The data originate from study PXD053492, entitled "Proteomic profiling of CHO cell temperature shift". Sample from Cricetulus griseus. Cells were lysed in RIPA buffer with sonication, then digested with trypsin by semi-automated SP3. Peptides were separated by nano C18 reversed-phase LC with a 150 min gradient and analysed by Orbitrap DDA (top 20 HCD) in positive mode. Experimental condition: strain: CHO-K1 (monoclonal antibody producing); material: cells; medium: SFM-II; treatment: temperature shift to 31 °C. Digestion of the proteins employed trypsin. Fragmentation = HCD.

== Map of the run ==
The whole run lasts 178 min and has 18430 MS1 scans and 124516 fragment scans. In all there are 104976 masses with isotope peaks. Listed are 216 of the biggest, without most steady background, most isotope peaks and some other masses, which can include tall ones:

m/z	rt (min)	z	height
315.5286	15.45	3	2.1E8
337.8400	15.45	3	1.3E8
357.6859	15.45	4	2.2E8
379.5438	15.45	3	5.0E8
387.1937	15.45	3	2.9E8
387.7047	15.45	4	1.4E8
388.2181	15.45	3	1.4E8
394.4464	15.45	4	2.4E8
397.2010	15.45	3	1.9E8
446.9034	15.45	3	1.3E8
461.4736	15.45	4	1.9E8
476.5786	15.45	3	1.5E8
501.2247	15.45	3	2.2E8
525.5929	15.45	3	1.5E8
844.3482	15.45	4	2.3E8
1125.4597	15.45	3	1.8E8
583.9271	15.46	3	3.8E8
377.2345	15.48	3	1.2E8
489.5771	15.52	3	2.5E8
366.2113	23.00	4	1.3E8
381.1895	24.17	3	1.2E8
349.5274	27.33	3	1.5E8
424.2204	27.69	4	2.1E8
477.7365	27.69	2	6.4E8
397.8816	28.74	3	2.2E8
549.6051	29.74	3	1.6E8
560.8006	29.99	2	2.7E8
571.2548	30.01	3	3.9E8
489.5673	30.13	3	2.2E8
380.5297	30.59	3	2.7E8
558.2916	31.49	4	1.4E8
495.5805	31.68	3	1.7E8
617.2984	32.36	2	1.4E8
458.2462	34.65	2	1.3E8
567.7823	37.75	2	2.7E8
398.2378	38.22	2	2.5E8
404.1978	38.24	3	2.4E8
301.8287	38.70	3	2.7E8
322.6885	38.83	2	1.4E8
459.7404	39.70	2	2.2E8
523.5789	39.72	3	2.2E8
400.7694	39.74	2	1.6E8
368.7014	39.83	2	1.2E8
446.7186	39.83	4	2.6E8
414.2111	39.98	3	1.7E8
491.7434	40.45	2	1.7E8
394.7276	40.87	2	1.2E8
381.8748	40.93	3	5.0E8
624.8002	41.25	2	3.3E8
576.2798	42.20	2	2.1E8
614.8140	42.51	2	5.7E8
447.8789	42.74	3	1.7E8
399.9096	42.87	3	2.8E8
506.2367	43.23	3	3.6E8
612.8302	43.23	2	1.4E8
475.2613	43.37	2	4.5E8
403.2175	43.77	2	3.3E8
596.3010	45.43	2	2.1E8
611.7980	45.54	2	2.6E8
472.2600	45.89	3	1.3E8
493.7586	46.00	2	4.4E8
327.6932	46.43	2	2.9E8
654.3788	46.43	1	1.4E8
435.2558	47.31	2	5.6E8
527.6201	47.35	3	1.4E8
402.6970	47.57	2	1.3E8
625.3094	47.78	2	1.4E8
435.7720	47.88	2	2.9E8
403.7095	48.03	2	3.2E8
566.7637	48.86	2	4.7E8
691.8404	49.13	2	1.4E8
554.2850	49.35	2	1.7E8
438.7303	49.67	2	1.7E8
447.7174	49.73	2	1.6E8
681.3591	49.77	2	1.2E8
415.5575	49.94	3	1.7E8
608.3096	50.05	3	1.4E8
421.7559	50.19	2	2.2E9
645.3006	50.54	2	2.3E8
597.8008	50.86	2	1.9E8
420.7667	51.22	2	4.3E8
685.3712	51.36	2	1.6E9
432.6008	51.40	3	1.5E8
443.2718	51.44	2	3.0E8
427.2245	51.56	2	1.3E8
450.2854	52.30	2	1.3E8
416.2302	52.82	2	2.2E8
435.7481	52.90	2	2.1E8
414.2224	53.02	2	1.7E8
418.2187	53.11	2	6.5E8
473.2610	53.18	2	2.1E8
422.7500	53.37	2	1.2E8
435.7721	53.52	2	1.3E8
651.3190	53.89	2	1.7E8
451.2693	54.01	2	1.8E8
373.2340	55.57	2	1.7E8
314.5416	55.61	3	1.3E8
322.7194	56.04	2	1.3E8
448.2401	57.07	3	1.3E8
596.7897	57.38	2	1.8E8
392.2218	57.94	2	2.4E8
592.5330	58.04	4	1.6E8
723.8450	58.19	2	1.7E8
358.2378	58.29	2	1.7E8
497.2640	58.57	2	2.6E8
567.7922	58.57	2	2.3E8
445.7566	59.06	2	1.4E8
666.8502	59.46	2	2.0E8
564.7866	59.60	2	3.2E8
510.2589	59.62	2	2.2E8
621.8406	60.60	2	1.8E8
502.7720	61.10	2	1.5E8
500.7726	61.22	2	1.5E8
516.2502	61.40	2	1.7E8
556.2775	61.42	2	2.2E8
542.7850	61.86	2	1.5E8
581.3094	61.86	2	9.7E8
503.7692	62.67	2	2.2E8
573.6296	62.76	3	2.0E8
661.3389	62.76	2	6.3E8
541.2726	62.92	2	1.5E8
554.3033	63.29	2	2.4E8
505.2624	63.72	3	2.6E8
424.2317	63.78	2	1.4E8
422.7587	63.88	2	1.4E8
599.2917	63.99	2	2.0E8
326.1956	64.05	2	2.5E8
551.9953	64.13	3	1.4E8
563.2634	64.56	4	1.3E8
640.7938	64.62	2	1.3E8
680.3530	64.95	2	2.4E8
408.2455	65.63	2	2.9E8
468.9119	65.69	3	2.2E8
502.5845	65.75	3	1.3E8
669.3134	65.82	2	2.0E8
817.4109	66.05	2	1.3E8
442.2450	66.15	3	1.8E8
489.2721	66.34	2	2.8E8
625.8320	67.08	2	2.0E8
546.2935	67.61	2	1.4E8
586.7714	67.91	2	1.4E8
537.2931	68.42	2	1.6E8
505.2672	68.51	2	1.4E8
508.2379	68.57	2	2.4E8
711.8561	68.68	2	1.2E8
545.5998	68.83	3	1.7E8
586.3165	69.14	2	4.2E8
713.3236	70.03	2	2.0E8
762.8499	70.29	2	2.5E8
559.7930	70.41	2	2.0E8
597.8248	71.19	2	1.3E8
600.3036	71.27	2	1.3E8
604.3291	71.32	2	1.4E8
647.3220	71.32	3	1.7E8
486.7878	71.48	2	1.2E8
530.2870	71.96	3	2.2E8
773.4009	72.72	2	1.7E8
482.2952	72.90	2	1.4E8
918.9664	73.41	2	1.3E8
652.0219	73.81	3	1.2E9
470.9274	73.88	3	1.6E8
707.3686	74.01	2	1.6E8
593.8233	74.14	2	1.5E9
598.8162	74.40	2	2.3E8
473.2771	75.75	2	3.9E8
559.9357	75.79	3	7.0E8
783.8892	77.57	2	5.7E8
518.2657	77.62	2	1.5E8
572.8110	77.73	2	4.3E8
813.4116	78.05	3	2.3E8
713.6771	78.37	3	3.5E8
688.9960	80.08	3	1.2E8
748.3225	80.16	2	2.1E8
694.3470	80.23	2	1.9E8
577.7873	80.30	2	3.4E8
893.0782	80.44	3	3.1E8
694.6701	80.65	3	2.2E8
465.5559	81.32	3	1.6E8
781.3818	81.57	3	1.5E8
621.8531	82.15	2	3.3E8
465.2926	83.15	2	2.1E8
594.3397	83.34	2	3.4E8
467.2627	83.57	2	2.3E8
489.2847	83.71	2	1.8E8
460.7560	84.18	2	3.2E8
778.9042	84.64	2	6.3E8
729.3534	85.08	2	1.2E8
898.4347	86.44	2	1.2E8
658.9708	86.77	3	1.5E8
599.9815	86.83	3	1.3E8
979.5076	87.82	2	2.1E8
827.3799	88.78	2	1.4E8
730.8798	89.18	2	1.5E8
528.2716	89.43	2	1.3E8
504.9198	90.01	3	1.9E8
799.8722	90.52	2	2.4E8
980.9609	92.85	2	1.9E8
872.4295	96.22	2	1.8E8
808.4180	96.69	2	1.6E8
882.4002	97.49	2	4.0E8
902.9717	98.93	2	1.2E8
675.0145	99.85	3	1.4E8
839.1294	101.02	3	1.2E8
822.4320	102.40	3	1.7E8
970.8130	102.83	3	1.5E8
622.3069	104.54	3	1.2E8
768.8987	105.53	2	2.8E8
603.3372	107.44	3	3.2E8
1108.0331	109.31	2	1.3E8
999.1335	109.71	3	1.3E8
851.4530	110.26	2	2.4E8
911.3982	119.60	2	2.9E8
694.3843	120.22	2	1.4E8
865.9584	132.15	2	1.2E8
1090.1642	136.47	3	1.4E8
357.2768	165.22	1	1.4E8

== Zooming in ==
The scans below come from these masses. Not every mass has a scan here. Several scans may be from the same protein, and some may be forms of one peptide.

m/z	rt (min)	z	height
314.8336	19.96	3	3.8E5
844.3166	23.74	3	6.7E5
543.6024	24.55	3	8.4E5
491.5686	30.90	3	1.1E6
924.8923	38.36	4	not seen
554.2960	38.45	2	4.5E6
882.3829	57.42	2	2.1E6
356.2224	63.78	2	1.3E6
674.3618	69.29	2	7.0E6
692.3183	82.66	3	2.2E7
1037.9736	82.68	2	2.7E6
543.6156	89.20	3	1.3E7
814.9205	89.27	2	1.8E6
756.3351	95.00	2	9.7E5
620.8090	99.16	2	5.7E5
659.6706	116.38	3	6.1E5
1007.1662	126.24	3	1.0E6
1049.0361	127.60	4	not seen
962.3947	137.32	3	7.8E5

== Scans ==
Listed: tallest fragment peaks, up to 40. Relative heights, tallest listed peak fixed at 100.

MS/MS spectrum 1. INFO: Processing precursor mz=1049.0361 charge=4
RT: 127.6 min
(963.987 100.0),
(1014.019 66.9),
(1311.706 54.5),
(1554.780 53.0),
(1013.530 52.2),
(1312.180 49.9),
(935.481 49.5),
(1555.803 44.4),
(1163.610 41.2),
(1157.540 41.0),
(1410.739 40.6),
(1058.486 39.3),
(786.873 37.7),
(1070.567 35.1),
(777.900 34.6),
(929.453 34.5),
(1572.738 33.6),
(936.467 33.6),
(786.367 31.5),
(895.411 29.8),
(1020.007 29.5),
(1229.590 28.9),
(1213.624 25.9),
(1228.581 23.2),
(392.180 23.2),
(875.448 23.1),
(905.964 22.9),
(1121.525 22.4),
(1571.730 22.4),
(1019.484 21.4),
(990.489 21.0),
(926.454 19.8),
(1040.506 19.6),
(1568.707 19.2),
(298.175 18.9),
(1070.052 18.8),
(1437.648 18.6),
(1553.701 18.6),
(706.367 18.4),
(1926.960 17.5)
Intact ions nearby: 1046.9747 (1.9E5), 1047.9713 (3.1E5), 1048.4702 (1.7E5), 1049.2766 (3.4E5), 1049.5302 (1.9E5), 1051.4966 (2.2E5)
Identified fragments: 929.453 -> y8+; 1554.780 -> y14+; 777.900 -> y14++; 935.481 -> y17++ +PFA; 1926.960 -> y18+ +G; 963.987 -> y18++; 1013.530 -> y19++ +V; 1070.052 -> y20++ +L; 1213.624 -> y22++ +TW; 1311.706 -> y24++ +PV; 895.411 -> b8+; 1058.486 -> b9+ +Y; 1157.540 -> b10+ +V; 1228.581 -> b11+ +A; 1571.730 -> b14+ +QNT; 786.367 -> b14++; 1040.506 -> y9-NH3+; 1410.739 -> y26-NH3++; 1553.701 -> b14-H2O+; 1019.484 -> b18-NH3++; 298.175 -> int. TPV; 392.180 -> int. VEY; 786.873 -> b14++ M+1; 1229.590 -> b11+ M+1; 1572.738 -> b14+ M+1
Match: EALDHTVEYVAQNTPVTWLVGPFAPGITEKPLEEEKQG
Est. probability: 0.90
Source protein: Perilipin (H671_5g15172, A0A061I1Y6)

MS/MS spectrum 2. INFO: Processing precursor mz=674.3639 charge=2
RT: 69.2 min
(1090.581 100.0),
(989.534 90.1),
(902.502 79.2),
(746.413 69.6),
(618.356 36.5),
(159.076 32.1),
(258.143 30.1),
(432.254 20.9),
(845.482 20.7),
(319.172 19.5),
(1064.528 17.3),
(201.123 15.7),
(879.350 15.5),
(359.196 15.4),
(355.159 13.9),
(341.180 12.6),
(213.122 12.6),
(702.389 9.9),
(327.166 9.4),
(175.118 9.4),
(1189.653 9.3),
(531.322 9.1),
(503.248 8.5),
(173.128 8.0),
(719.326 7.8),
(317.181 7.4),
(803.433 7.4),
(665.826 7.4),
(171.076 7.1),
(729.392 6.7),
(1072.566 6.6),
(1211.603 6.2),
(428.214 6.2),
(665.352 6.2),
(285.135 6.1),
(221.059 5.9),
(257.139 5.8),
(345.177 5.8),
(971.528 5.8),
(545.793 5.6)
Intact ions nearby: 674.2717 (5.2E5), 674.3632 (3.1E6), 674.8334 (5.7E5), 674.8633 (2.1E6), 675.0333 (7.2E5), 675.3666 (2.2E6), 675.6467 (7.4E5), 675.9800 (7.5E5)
Identified fragments: 175.118 -> y1+ +R; 319.172 -> y3+ +GS; 432.254 -> y4+ +L; 531.322 -> y5+ +V; 618.356 -> y6+ +S; 746.413 -> y7+ +Q; 845.482 -> y8+ +V; 902.502 -> y9+ +G; 989.534 -> y10+ +S; 1090.581 -> y11+ +T; 545.793 -> y11++; 1189.653 -> y12+ +V; 159.076 -> b2+ +SA; 258.143 -> b3+ +V; 359.196 -> b4+ +T; 503.248 -> b6+ +SG; 729.392 -> y7-NH3+; 971.528 -> y10-H2O+; 1072.566 -> y11-H2O+; 341.180 -> b4-H2O+; 428.214 -> b5-H2O+; 665.352 -> prec-H2O++; 173.128 -> int. VT-CO; 201.123 -> int. VT; 345.177 -> int. VTSG
Match: SAVTSGVQSVLGSR
Est. probability: 0.99
Source protein: Perilipin (H671_5g15172, A0A061I1Y6)

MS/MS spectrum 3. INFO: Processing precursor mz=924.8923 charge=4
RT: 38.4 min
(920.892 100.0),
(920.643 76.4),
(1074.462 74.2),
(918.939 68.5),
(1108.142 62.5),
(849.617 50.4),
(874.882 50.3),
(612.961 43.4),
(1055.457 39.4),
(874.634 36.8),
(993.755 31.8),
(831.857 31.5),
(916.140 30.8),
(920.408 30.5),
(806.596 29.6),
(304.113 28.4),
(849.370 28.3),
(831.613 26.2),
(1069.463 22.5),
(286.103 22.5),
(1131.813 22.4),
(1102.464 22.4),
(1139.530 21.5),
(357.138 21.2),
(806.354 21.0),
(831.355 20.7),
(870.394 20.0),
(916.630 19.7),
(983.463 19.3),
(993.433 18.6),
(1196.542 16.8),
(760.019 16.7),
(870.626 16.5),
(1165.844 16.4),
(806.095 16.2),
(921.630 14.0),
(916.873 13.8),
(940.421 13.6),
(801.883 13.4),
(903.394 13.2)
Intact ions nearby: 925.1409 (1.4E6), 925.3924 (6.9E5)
Identified fragments: 801.883 -> y14++; 918.939 -> y16++ +PH; 612.961 -> y16+++; 983.463 -> y17++ +E; 1139.530 -> y20++ +PSQ; 760.019 -> y20+++; 1196.542 -> y21++ +N; 993.433 -> y26+++; 1055.457 -> y28+++ +GE; 1074.462 -> y29+++ +G; 1108.142 -> y30+++ +T; 1131.813 -> y31+++ +A; 304.113 -> b3+ +SDT; 286.103 -> b3-H2O+; 357.138 -> b4-H2O+; 920.408 -> prec-H2O++++; 920.643 -> prec-NH3++++; 920.892 -> prec-NH3++++ M+1
Match: SDTATGGEC[+57.0215]SSHDNPSQEPHGC[+57.0215]SNQRPAEDLTVR
Est. probability: 0.90
Source protein: UBX domain-containing protein 4 (Ubxn4, G3GZQ8)

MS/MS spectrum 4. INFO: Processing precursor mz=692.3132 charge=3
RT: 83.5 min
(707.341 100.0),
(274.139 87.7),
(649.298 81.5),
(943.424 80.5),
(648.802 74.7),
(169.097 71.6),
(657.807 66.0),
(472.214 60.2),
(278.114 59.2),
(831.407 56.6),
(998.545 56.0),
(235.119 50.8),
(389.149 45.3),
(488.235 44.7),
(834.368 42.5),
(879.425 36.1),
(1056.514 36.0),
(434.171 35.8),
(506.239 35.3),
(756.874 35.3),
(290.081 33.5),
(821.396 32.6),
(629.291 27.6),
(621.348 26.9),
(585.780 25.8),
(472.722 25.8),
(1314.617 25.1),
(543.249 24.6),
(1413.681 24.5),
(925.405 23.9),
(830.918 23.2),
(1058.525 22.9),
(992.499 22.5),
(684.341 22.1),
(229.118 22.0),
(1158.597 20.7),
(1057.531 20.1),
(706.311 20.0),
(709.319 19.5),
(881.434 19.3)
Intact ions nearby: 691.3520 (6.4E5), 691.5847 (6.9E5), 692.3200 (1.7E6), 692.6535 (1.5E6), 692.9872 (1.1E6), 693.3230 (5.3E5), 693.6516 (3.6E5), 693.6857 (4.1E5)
Identified fragments: 274.139 -> y3+ +PAS; 434.171 -> y4+ +C[+57.0215]; 235.119 -> b2+ +HP; 943.424 -> b8+; 472.214 -> b8++; 1056.514 -> b9+ +I; 585.780 -> b10++ +N; 629.291 -> b11++ +S; 1314.617 -> b12+ +G; 657.807 -> b12++; 1413.681 -> b13+ +V; 707.341 -> b13++; 756.874 -> b14++ +V; 821.396 -> b15++ +E; 925.405 -> b8-H2O+; 648.802 -> b12-H2O++; 649.298 -> b12-NH3++; 169.097 -> int. PA; 229.118 -> int. DI; 290.081 -> int. EC[+57.0215]; 389.149 -> int. VEC[+57.0215]
Match: HPHDIIDDINSGVVEC[+57.0215]PAS
Est. probability: 0.90
Source protein: a variant or close relative of Large ribosomal subunit protein uL11 (Rpl12, A0A8C2M6V3)

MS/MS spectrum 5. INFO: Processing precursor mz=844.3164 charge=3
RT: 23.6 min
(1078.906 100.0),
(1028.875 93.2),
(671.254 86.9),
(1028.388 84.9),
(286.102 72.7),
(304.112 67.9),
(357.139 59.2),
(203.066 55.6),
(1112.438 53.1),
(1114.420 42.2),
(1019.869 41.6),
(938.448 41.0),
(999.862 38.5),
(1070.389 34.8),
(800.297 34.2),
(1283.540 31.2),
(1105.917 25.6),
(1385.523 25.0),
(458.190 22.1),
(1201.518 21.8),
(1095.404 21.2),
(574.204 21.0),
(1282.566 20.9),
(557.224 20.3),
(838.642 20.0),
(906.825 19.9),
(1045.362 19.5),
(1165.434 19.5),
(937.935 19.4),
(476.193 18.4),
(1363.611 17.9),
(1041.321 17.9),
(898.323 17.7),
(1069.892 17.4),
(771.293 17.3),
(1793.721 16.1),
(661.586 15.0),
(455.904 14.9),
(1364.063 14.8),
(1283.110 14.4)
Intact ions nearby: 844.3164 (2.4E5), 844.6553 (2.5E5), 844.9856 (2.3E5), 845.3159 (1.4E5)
Identified fragments: 574.204 -> y5+; 671.254 -> y6+ +P; 800.297 -> y7+ +E; 1112.438 -> y10+ +PSQ; 906.825 -> y16++; 999.862 -> y18++ +GE; 1028.388 -> y19++ +G; 1078.906 -> y20++ +T; 1114.420 -> y21++ +A; 203.066 -> b2+ +SD; 304.112 -> b3+ +T; 476.193 -> b5+ +AT; 1095.404 -> y10-NH3+; 898.323 -> y16-NH3++; 1019.869 -> y19-NH3++; 1069.892 -> y20-H2O++; 1070.389 -> y20-NH3++; 1105.917 -> y21-NH3++; 286.102 -> b3-H2O+; 357.139 -> b4-H2O+; 458.190 -> b5-H2O+; 838.642 -> prec-NH3+++
Match: SDTATGGEC[+57.0215]SSHDNPSQEPHGC[+57.0215]SN
Est. probability: 0.90
Source protein: UBX domain-containing protein 4 (Ubxn4, G3GZQ8)

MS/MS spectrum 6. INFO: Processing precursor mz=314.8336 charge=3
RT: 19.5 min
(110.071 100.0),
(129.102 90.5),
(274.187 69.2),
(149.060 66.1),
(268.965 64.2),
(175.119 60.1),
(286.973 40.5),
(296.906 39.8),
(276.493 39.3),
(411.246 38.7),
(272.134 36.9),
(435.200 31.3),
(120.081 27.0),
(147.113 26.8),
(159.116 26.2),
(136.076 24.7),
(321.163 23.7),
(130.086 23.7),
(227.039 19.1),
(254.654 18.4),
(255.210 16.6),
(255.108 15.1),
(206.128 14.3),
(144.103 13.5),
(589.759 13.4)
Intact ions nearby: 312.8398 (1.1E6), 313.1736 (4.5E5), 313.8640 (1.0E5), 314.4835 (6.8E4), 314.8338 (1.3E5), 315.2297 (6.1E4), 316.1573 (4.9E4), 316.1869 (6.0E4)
Identified fragments: 175.119 -> y1+ +R; 274.187 -> y2+ +V; 411.246 -> y3+ +H; 206.128 -> y3++; 254.654 -> y4++ +P; 276.493 -> y6+++ +RY; 272.134 -> b2+ +DR; 435.200 -> b3+ +Y; 255.108 -> b2-NH3+; 110.071 -> immonium H; 136.076 -> immonium Y
Match: DRYPHVR
Est. probability: 0.99
Source protein: Perilipin (H671_5g15172, A0A061I1Y6)

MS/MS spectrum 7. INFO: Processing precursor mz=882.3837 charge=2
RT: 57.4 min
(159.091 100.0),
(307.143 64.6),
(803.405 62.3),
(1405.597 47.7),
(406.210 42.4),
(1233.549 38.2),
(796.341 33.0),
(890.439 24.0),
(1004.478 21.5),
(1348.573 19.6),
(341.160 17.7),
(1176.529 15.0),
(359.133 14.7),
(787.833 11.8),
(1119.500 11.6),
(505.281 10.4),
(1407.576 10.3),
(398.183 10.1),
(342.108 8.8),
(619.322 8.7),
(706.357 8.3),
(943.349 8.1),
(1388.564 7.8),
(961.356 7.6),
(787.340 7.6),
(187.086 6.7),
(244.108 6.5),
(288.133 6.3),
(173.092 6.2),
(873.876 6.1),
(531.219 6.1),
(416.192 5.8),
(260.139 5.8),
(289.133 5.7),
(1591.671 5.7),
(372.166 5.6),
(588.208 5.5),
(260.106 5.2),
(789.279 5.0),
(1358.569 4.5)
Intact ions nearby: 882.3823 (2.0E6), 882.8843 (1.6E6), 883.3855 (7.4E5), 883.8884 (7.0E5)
Identified fragments: 307.143 -> y2+ +C[+57.0215]K; 406.210 -> y3+ +V; 505.281 -> y4+ +V; 619.322 -> y5+ +N; 706.357 -> y6+ +S; 803.405 -> y7+ +P; 890.439 -> y8+ +S; 1004.478 -> y9+ +N; 1119.500 -> y10+ +D; 1176.529 -> y11+ +G; 1233.549 -> y12+ +G; 1348.573 -> y13+ +D; 1405.597 -> y14+ +G; 1591.671 -> y15+ +W; 796.341 -> y15++; 173.092 -> b2+ +AT; 416.192 -> b4+ +WG; 531.219 -> b5+ +D; 961.356 -> b10+; 289.133 -> y2-H2O+; 1388.564 -> y14-NH3+; 787.340 -> y15-H2O++; 787.833 -> y15-NH3++; 341.160 -> b3-H2O+; 398.183 -> b4-H2O+; 943.349 -> b10-H2O+; 873.876 -> prec-NH3++; 244.108 -> int. WG; 260.106 -> int. VC[+57.0215]; 260.139 -> int. TW-CO; 288.133 -> int. TW; 359.133 -> int. WGD; 159.091 -> immonium W
Match: ATWGDGGDNSPSNVVC[+57.0215]K
Est. probability: 0.99
Source protein: Synaptosomal-associated protein (A0A8C2N1W2)

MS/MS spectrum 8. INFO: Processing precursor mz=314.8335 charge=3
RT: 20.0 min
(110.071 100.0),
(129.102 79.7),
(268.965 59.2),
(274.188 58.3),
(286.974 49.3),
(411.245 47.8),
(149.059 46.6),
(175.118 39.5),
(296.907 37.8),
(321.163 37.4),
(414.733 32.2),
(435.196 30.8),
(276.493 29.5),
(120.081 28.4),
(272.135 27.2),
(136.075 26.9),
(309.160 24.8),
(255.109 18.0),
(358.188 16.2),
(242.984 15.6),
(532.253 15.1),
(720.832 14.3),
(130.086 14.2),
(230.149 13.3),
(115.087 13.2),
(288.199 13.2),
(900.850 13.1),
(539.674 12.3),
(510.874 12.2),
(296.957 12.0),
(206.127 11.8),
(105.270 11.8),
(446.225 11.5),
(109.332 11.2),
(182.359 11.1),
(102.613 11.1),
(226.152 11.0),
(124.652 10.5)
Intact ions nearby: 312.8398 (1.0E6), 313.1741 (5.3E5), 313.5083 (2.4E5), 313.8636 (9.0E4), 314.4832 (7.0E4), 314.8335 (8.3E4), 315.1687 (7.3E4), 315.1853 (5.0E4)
Same precursor as scan 6 and at about the same time. The peaks in common include scan 6's b2+, b3+, y1+, y2+, y3+, y3++ and y6+++.
Identified fragments: 175.118 -> y1+ +R; 274.188 -> y2+ +V; 411.245 -> y3+ +H; 206.127 -> y3++; 276.493 -> y6+++ +RYP; 272.135 -> b2+ +DR; 435.196 -> b3+ +Y; 532.253 -> b4+ +P; 255.109 -> b2-NH3+; 309.160 -> prec-NH3+++; 110.071 -> immonium H; 136.075 -> immonium Y
Match: DRYPHVR
Est. probability: 0.99
Source protein: Perilipin (H671_5g15172, A0A061I1Y6)

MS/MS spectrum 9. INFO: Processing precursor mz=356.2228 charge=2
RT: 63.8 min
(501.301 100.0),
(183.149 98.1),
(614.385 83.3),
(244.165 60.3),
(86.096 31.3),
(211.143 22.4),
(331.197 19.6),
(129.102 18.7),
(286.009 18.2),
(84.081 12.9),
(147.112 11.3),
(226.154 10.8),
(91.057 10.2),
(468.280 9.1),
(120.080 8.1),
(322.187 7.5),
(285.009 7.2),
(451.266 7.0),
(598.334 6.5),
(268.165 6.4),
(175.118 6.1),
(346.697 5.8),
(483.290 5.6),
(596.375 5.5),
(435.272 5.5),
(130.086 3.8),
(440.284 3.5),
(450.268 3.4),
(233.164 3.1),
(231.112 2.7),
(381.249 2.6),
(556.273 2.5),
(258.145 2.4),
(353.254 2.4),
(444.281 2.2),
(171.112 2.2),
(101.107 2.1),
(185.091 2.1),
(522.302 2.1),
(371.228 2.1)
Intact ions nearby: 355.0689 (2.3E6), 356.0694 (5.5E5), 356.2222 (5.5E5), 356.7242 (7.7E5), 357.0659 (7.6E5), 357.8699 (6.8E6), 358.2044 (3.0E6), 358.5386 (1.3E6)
Identified fragments: 147.112 -> y1+ +K; 244.165 -> y2+ +P; 331.197 -> y3+ +S; 444.281 -> y4+ +L; 501.301 -> y5+ +G; 614.385 -> y6+ +L; 211.143 -> b2+ +PL; 268.165 -> b3+ +G; 381.249 -> b4+ +L; 468.280 -> b5+ +S; 129.102 -> y1-H2O+; 130.086 -> y1-NH3+; 226.154 -> y2-H2O+; 483.290 -> y5-H2O+; 596.375 -> y6-H2O+; 450.268 -> b5-H2O+; 183.149 -> a2+; 353.254 -> a4+; 440.284 -> a5+; 171.112 -> int. LG; 185.091 -> int. SP; 258.145 -> int. GLS; 371.228 -> int. LGLS; 84.081 -> immonium K-NH3; 86.096 -> immonium L/I; 101.107 -> immonium K
Match: PLGLSPK
Est. probability: 0.99
Source protein: Large ribosomal subunit protein uL11 (Rpl12, A0A8C2M6V3)

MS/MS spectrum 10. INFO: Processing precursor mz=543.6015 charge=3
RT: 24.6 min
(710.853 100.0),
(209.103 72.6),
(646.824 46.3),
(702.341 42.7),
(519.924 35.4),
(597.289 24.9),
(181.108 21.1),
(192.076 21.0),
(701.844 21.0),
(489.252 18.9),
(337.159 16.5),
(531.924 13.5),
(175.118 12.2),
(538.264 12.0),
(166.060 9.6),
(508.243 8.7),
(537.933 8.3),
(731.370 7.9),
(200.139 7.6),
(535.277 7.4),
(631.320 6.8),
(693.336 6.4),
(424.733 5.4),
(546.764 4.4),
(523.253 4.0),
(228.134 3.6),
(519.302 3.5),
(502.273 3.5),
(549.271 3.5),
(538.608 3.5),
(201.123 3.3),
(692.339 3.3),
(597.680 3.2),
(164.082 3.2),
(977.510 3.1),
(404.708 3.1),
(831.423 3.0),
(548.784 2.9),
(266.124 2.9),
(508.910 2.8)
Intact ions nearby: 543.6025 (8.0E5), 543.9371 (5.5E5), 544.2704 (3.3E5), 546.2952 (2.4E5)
Identified fragments: 175.118 -> y1+ +R; 519.302 -> y4+ +STR; 424.733 -> y7++ +SLE; 489.252 -> y8++ +E; 546.764 -> y9++ +D; 597.289 -> y10++ +T; 646.824 -> y11++ +V; 710.853 -> y12++ +Q; 519.924 -> y13+++ +H; 209.103 -> b2+ +AH; 337.159 -> b3+ +Q; 502.273 -> y4-NH3+; 631.320 -> y5-NH3+; 831.423 -> y7-NH3+; 701.844 -> y12-H2O++; 702.341 -> y12-NH3++; 181.108 -> a2+; 537.933 -> prec-NH3+++; 200.139 -> int. QV-CO; 201.123 -> int. VT; 228.134 -> int. QV; 266.124 -> int. HQ; 538.264 -> prec-NH3+++ M+1
Match: AHQVTDESLESTRR
Est. probability: 0.99
Source protein: Synaptosomal-associated protein (A0A8C2N1W2)

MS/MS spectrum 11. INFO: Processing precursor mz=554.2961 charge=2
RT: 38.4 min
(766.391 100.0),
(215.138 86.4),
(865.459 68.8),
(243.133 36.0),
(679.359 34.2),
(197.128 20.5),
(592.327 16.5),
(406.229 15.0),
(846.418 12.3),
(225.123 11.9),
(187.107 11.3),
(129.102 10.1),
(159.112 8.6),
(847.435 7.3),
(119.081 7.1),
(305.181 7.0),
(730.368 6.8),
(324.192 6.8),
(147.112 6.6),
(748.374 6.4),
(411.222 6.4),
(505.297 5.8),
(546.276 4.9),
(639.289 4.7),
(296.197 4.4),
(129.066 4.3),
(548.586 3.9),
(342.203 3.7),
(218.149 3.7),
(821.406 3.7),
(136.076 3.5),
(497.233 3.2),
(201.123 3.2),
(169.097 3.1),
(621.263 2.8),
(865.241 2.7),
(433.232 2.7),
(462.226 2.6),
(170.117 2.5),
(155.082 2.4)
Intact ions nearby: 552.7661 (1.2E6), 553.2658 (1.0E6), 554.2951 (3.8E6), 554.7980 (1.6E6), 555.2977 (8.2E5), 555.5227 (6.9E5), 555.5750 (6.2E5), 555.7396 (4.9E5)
Identified fragments: 147.112 -> y1+ +K; 218.149 -> y2+ +A; 305.181 -> y3+ +S; 406.229 -> y4+ +T; 505.297 -> y5+ +V; 592.327 -> y6+ +S; 679.359 -> y7+ +S; 766.391 -> y8+ +S; 865.459 -> y9+ +V; 433.232 -> y9++; 243.133 -> b2+ +EI; 342.203 -> b3+ +V; 129.102 -> y1-H2O+; 201.123 -> y2-NH3+; 748.374 -> y8-H2O+; 225.123 -> b2-H2O+; 324.192 -> b3-H2O+; 411.222 -> b4-H2O+; 215.138 -> a2+; 159.112 -> int. VS-CO; 169.097 -> int. VS-H2O; 187.107 -> int. VS
Match: EIVSSSVTSAK
Est. probability: 0.99
Source protein: Perilipin (H671_5g15172, A0A061I1Y6)

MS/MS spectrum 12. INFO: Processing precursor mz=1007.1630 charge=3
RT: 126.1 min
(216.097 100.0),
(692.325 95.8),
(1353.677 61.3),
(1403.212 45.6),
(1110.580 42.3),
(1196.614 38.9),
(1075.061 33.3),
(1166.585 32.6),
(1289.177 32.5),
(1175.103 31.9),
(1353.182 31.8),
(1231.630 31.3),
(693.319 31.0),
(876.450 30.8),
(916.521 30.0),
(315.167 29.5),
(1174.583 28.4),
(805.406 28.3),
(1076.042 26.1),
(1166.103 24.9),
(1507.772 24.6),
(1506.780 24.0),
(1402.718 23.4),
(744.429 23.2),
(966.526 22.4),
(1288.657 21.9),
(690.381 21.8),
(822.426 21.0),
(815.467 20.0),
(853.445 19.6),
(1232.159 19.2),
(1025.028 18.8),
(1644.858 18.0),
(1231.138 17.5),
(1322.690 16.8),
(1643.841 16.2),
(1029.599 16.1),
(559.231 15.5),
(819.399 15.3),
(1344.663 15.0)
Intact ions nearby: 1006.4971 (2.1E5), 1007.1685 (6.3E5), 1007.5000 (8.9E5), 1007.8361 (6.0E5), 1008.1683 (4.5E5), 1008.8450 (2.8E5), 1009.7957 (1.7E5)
Identified fragments: 744.429 -> y7+; 815.467 -> y8+ +A; 916.521 -> y9+ +T; 1029.599 -> y10+ +L; 1506.780 -> y14+; 1643.841 -> y15+ +H; 822.426 -> y15++; 1075.061 -> y20++; 1110.580 -> y21++ +A; 1174.583 -> y22++ +Q; 1231.138 -> y23++ +L; 1288.657 -> y24++ +D; 1353.182 -> y25++ +E; 1402.718 -> y26++ +V; 216.097 -> b2+ +SQ; 315.167 -> b3+ +V; 559.231 -> b5+ +ED; 1166.103 -> y22-NH3++; 1344.663 -> y25-NH3++; 1231.630 -> y23++ M+1; 1353.677 -> y25++ M+1; 1403.212 -> y26++ M+1; 1507.772 -> y14+ M+1; 1644.858 -> y15+ M+1
Match: SQVEDLQATFSGIHSFQDLTAGVLAQTR
Est. probability: 0.90
Source protein: Perilipin (H671_5g15172, A0A061I1Y6)

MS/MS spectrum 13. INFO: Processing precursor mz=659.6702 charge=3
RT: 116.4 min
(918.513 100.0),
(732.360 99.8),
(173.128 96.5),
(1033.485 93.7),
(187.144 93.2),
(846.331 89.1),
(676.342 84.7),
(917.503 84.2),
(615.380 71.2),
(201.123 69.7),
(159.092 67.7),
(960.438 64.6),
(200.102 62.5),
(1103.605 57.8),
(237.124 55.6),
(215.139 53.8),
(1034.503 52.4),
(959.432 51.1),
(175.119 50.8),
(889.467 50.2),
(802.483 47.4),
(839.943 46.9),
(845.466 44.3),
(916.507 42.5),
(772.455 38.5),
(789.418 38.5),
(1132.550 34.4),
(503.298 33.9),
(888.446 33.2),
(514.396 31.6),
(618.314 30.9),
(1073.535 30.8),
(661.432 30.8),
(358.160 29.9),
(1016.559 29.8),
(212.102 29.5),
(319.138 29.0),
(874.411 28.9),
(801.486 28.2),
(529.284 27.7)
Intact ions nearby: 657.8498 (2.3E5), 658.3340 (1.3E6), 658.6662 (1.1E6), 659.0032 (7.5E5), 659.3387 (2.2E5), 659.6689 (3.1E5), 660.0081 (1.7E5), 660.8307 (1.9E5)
Identified fragments: 175.119 -> y1+ +R; 618.314 -> y5+; 732.360 -> y6+ +N; 676.342 -> b6+; 789.418 -> b7+ +L; 1033.485 -> b9+ +ED; 1132.550 -> b10+ +V; 358.160 -> int. LED
Match: RGDVTFLEDVLNEVQSR
Est. probability: 0.90
Source protein: Probable arginine--tRNA ligase, mitochondrial (Rars2, A0A8C2MVU1)

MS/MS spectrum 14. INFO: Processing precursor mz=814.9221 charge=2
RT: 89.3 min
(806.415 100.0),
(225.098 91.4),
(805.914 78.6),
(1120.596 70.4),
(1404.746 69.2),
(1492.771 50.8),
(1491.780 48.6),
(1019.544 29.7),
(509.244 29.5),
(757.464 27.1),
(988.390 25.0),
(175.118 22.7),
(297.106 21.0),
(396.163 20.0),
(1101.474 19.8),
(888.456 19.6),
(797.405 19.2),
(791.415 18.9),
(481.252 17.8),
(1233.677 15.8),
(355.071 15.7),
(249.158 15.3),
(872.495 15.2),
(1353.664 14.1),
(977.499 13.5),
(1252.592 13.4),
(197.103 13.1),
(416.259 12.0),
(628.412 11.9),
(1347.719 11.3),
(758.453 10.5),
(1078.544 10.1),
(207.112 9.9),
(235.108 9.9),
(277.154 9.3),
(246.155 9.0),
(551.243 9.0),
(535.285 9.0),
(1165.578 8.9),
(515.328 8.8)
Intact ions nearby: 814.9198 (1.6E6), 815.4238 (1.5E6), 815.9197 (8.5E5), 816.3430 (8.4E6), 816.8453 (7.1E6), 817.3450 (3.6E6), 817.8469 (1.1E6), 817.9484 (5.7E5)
Identified fragments: 175.118 -> y1+ +R; 246.155 -> y2+ +A; 416.259 -> y4+ +GI; 515.328 -> y5+ +V; 628.412 -> y6+ +I; 757.464 -> y7+ +E; 1019.544 -> y9+ +FD; 1120.596 -> y10+ +T; 1233.677 -> y11+ +I; 1347.719 -> y12+ +N; 1404.746 -> y13+ +G; 1491.780 -> y14+ +S; 225.098 -> b2+ +HS; 396.163 -> b4+ +GN; 509.244 -> b5+ +I; 1252.592 -> b12-H2O+; 197.103 -> a2+; 481.252 -> a5+; 805.914 -> prec-H2O++; 806.415 -> prec-NH3++; 1492.771 -> y14+ M+1
Match: HSGNITFDEIVGIAR
Est. probability: 0.99
Source protein: Large ribosomal subunit protein uL11 (Rpl12, A0A8C2M6V3)

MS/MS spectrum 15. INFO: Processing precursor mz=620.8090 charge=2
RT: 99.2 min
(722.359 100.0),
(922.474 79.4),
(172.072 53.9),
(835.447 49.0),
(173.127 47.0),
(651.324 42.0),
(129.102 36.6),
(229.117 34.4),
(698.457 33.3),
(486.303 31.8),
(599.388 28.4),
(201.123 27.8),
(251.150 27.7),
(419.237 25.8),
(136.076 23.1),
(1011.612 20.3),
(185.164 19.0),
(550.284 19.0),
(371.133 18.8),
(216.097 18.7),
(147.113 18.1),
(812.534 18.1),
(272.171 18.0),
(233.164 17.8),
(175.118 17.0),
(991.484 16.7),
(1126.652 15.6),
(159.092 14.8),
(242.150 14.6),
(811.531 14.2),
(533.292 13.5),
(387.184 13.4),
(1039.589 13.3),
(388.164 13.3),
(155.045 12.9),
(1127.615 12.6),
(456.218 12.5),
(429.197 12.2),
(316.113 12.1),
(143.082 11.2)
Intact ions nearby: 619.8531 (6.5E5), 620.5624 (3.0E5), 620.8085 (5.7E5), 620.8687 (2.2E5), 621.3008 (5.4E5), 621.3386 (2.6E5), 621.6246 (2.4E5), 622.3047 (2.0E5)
Identified fragments: 175.118 -> y1+ +R; 272.171 -> y2+ +P; 419.237 -> y3+ +F; 550.284 -> y4+ +M; 651.324 -> y5+ +T; 722.359 -> y6+ +A; 835.447 -> y7+ +L; 922.474 -> y8+ +S; 172.072 -> b2+ +GN; 155.045 -> b2-NH3+; 388.164 -> b4-H2O+; 173.127 -> int. SL-CO; 201.123 -> int. SL
Match: GNFSLATMFPR
Est. probability: 0.99
Source protein: UBX domain-containing protein 4 (Ubxn4, G3GZQ8)

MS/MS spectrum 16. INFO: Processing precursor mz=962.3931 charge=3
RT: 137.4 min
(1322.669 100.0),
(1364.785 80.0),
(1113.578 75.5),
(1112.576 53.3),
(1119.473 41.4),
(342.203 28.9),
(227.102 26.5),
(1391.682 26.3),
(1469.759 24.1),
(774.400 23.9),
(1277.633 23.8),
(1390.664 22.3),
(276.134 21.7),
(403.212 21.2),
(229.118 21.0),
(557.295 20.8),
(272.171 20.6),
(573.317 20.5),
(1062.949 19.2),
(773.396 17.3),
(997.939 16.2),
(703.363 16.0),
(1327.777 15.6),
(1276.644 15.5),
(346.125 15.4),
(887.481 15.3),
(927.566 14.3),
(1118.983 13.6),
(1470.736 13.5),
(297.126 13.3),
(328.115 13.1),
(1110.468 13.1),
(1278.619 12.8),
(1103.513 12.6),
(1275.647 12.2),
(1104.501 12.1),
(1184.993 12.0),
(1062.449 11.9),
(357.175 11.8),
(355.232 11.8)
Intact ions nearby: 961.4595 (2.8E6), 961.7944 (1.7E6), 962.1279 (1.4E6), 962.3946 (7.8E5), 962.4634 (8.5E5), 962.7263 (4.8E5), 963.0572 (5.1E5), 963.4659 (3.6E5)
Identified fragments: no ion series assigned
Match: none found
Several fragments fit a peptide of similar m/z: DTEMGQQSLLFQIDYPEIAEGIMPR (3+, m/z 961.13): 272.171 -> y2+; 346.125 -> b3+; 403.212 -> y3+; 573.317 -> y5+; 773.396 -> y7+; 1112.576 -> y10+; 1275.647 -> y11+; 1390.664 -> y12+

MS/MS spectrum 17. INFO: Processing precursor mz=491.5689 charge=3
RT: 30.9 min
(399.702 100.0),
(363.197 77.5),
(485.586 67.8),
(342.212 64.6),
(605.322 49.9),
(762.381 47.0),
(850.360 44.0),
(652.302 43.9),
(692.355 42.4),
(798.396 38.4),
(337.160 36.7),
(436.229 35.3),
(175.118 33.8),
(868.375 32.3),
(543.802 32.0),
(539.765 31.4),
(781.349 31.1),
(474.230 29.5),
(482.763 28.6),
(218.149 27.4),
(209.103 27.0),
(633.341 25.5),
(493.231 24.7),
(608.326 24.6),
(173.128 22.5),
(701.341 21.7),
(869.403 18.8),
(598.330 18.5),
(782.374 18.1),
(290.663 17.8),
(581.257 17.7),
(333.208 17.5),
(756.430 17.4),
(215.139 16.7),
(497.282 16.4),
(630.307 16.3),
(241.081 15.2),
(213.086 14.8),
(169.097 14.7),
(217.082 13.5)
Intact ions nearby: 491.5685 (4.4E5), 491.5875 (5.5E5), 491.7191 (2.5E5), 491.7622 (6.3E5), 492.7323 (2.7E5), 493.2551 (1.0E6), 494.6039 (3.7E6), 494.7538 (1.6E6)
Against scan 10, this peptide measures about 156.10 Da lighter. Shared peaks include that scan's b2+, b3+ and y1+. Shifted by that mass: scan 10's y4+ to 363.197 (y3+ here).
Identified fragments: 175.118 -> y1+ +R; 363.197 -> y3+ +ST; 605.322 -> y5+ +LE; 692.355 -> y6+ +S; 209.103 -> b2+ +AH; 337.160 -> b3+ +Q; 436.229 -> b4+ +V; 652.302 -> b6+ +TD; 781.349 -> b7+ +E; 868.375 -> b8+ +S; 474.230 -> y4-H2O+; 850.360 -> b8-H2O+
Match: AHQVTDESLESTR
Est. probability: 0.99
Source protein: Synaptosomal-associated protein (A0A8C2N1W2)
Likely also present: RKPDTIEVQQMK (3+, m/z 491.60): 497.282 -> b4+; 598.330 -> b5+; 633.341 -> y5+; 762.381 -> y6+

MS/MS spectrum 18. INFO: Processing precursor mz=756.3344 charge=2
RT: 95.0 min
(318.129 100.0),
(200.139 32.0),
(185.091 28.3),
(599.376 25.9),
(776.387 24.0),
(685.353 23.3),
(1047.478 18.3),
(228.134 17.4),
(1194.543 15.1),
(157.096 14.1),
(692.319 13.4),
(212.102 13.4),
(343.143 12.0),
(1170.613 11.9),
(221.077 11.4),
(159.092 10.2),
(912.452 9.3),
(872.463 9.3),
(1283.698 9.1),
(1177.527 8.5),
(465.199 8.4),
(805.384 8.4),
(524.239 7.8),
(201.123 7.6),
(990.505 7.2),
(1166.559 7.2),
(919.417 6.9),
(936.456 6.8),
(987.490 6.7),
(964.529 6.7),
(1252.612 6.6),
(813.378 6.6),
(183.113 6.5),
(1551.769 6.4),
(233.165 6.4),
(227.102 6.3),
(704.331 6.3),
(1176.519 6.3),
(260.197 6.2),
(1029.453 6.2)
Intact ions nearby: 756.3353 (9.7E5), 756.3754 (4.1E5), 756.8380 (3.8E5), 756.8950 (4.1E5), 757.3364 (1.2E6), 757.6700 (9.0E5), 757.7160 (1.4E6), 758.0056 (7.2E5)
Identified fragments: 221.077 -> y2+ +SD; 318.129 -> y3+ +P; 465.199 -> y4+ +F; 704.331 -> b7+; 805.384 -> b8+ +T; 919.417 -> b9+ +N; 1047.478 -> b10+ +Q; 1194.543 -> b11+ +F; 1029.453 -> b10-H2O+; 1176.519 -> b11-H2O+; 1177.527 -> b11-NH3+
Match: LPDGSSFTNQFPSD
Est. probability: 0.90
Source protein: UBX domain-containing protein 4 (Ubxn4, G3GZQ8)

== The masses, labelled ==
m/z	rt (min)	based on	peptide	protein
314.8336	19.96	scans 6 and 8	DRYPHVR	Perilipin (A0A061I1Y6)
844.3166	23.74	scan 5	SDTATGGEC[+57.0215]SSHDNPSQEPHGC[+57.0215]SN	Ubxn4
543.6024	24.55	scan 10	AHQVTDESLESTRR	Synaptosomal-associated protein (A0A8C2N1W2)
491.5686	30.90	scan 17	AHQVTDESLESTR	Synaptosomal-associated protein (A0A8C2N1W2)
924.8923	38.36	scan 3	SDTATGGEC[+57.0215]SSHDNPSQEPHGC[+57.0215]SNQRPAEDLTVR	Ubxn4
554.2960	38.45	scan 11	EIVSSSVTSAK	Perilipin (A0A061I1Y6)
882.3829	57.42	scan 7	ATWGDGGDNSPSNVVC[+57.0215]K	Synaptosomal-associated protein (A0A8C2N1W2)
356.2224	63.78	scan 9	PLGLSPK	Rpl12
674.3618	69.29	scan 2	SAVTSGVQSVLGSR	Perilipin (A0A061I1Y6)
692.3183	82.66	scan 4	HPHDIIDDINSGVVEC[+57.0215]PAS	a variant or close relative of Rpl12
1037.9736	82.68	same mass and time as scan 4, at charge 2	HPHDIIDDINSGVVEC[+57.0215]PAS	a variant or close relative of Rpl12
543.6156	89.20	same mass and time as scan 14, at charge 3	HSGNITFDEIVGIAR	Rpl12
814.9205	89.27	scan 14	HSGNITFDEIVGIAR	Rpl12
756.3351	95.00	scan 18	LPDGSSFTNQFPSD	Ubxn4
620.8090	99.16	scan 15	GNFSLATMFPR	Ubxn4
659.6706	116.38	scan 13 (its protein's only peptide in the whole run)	RGDVTFLEDVLNEVQSR	Rars2 (rests on one peptide)
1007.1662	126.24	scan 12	SQVEDLQATFSGIHSFQDLTAGVLAQTR	Perilipin (A0A061I1Y6)
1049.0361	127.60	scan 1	EALDHTVEYVAQNTPVTWLVGPFAPGITEKPLEEEKQG	Perilipin (A0A061I1Y6)
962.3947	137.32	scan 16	unassigned	-

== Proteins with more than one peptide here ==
- Scans 1, 2, 6, 8, 11 and 12: 5 peptides of Perilipin (H671_5g15172, A0A061I1Y6). These scans cover residues 77-83, 160-170, 197-210, 394-421 and 429-466 of its 466 residues.
- Scans 3, 5, 15 and 18: 4 peptides of UBX domain-containing protein 4 (Ubxn4, G3GZQ8). These scans cover residues 164-197, 324-337 and 356-366 of its 506 residues.
- Scans 4, 9 and 14: 3 peptides of Large ribosomal subunit protein uL11 (Rpl12, A0A8C2M6V3) or of its close relatives.
- Scans 7, 10 and 17: 3 peptides of Synaptosomal-associated protein (A0A8C2N1W2). These scans cover residues 13-26 and 112-128 of its 221 residues.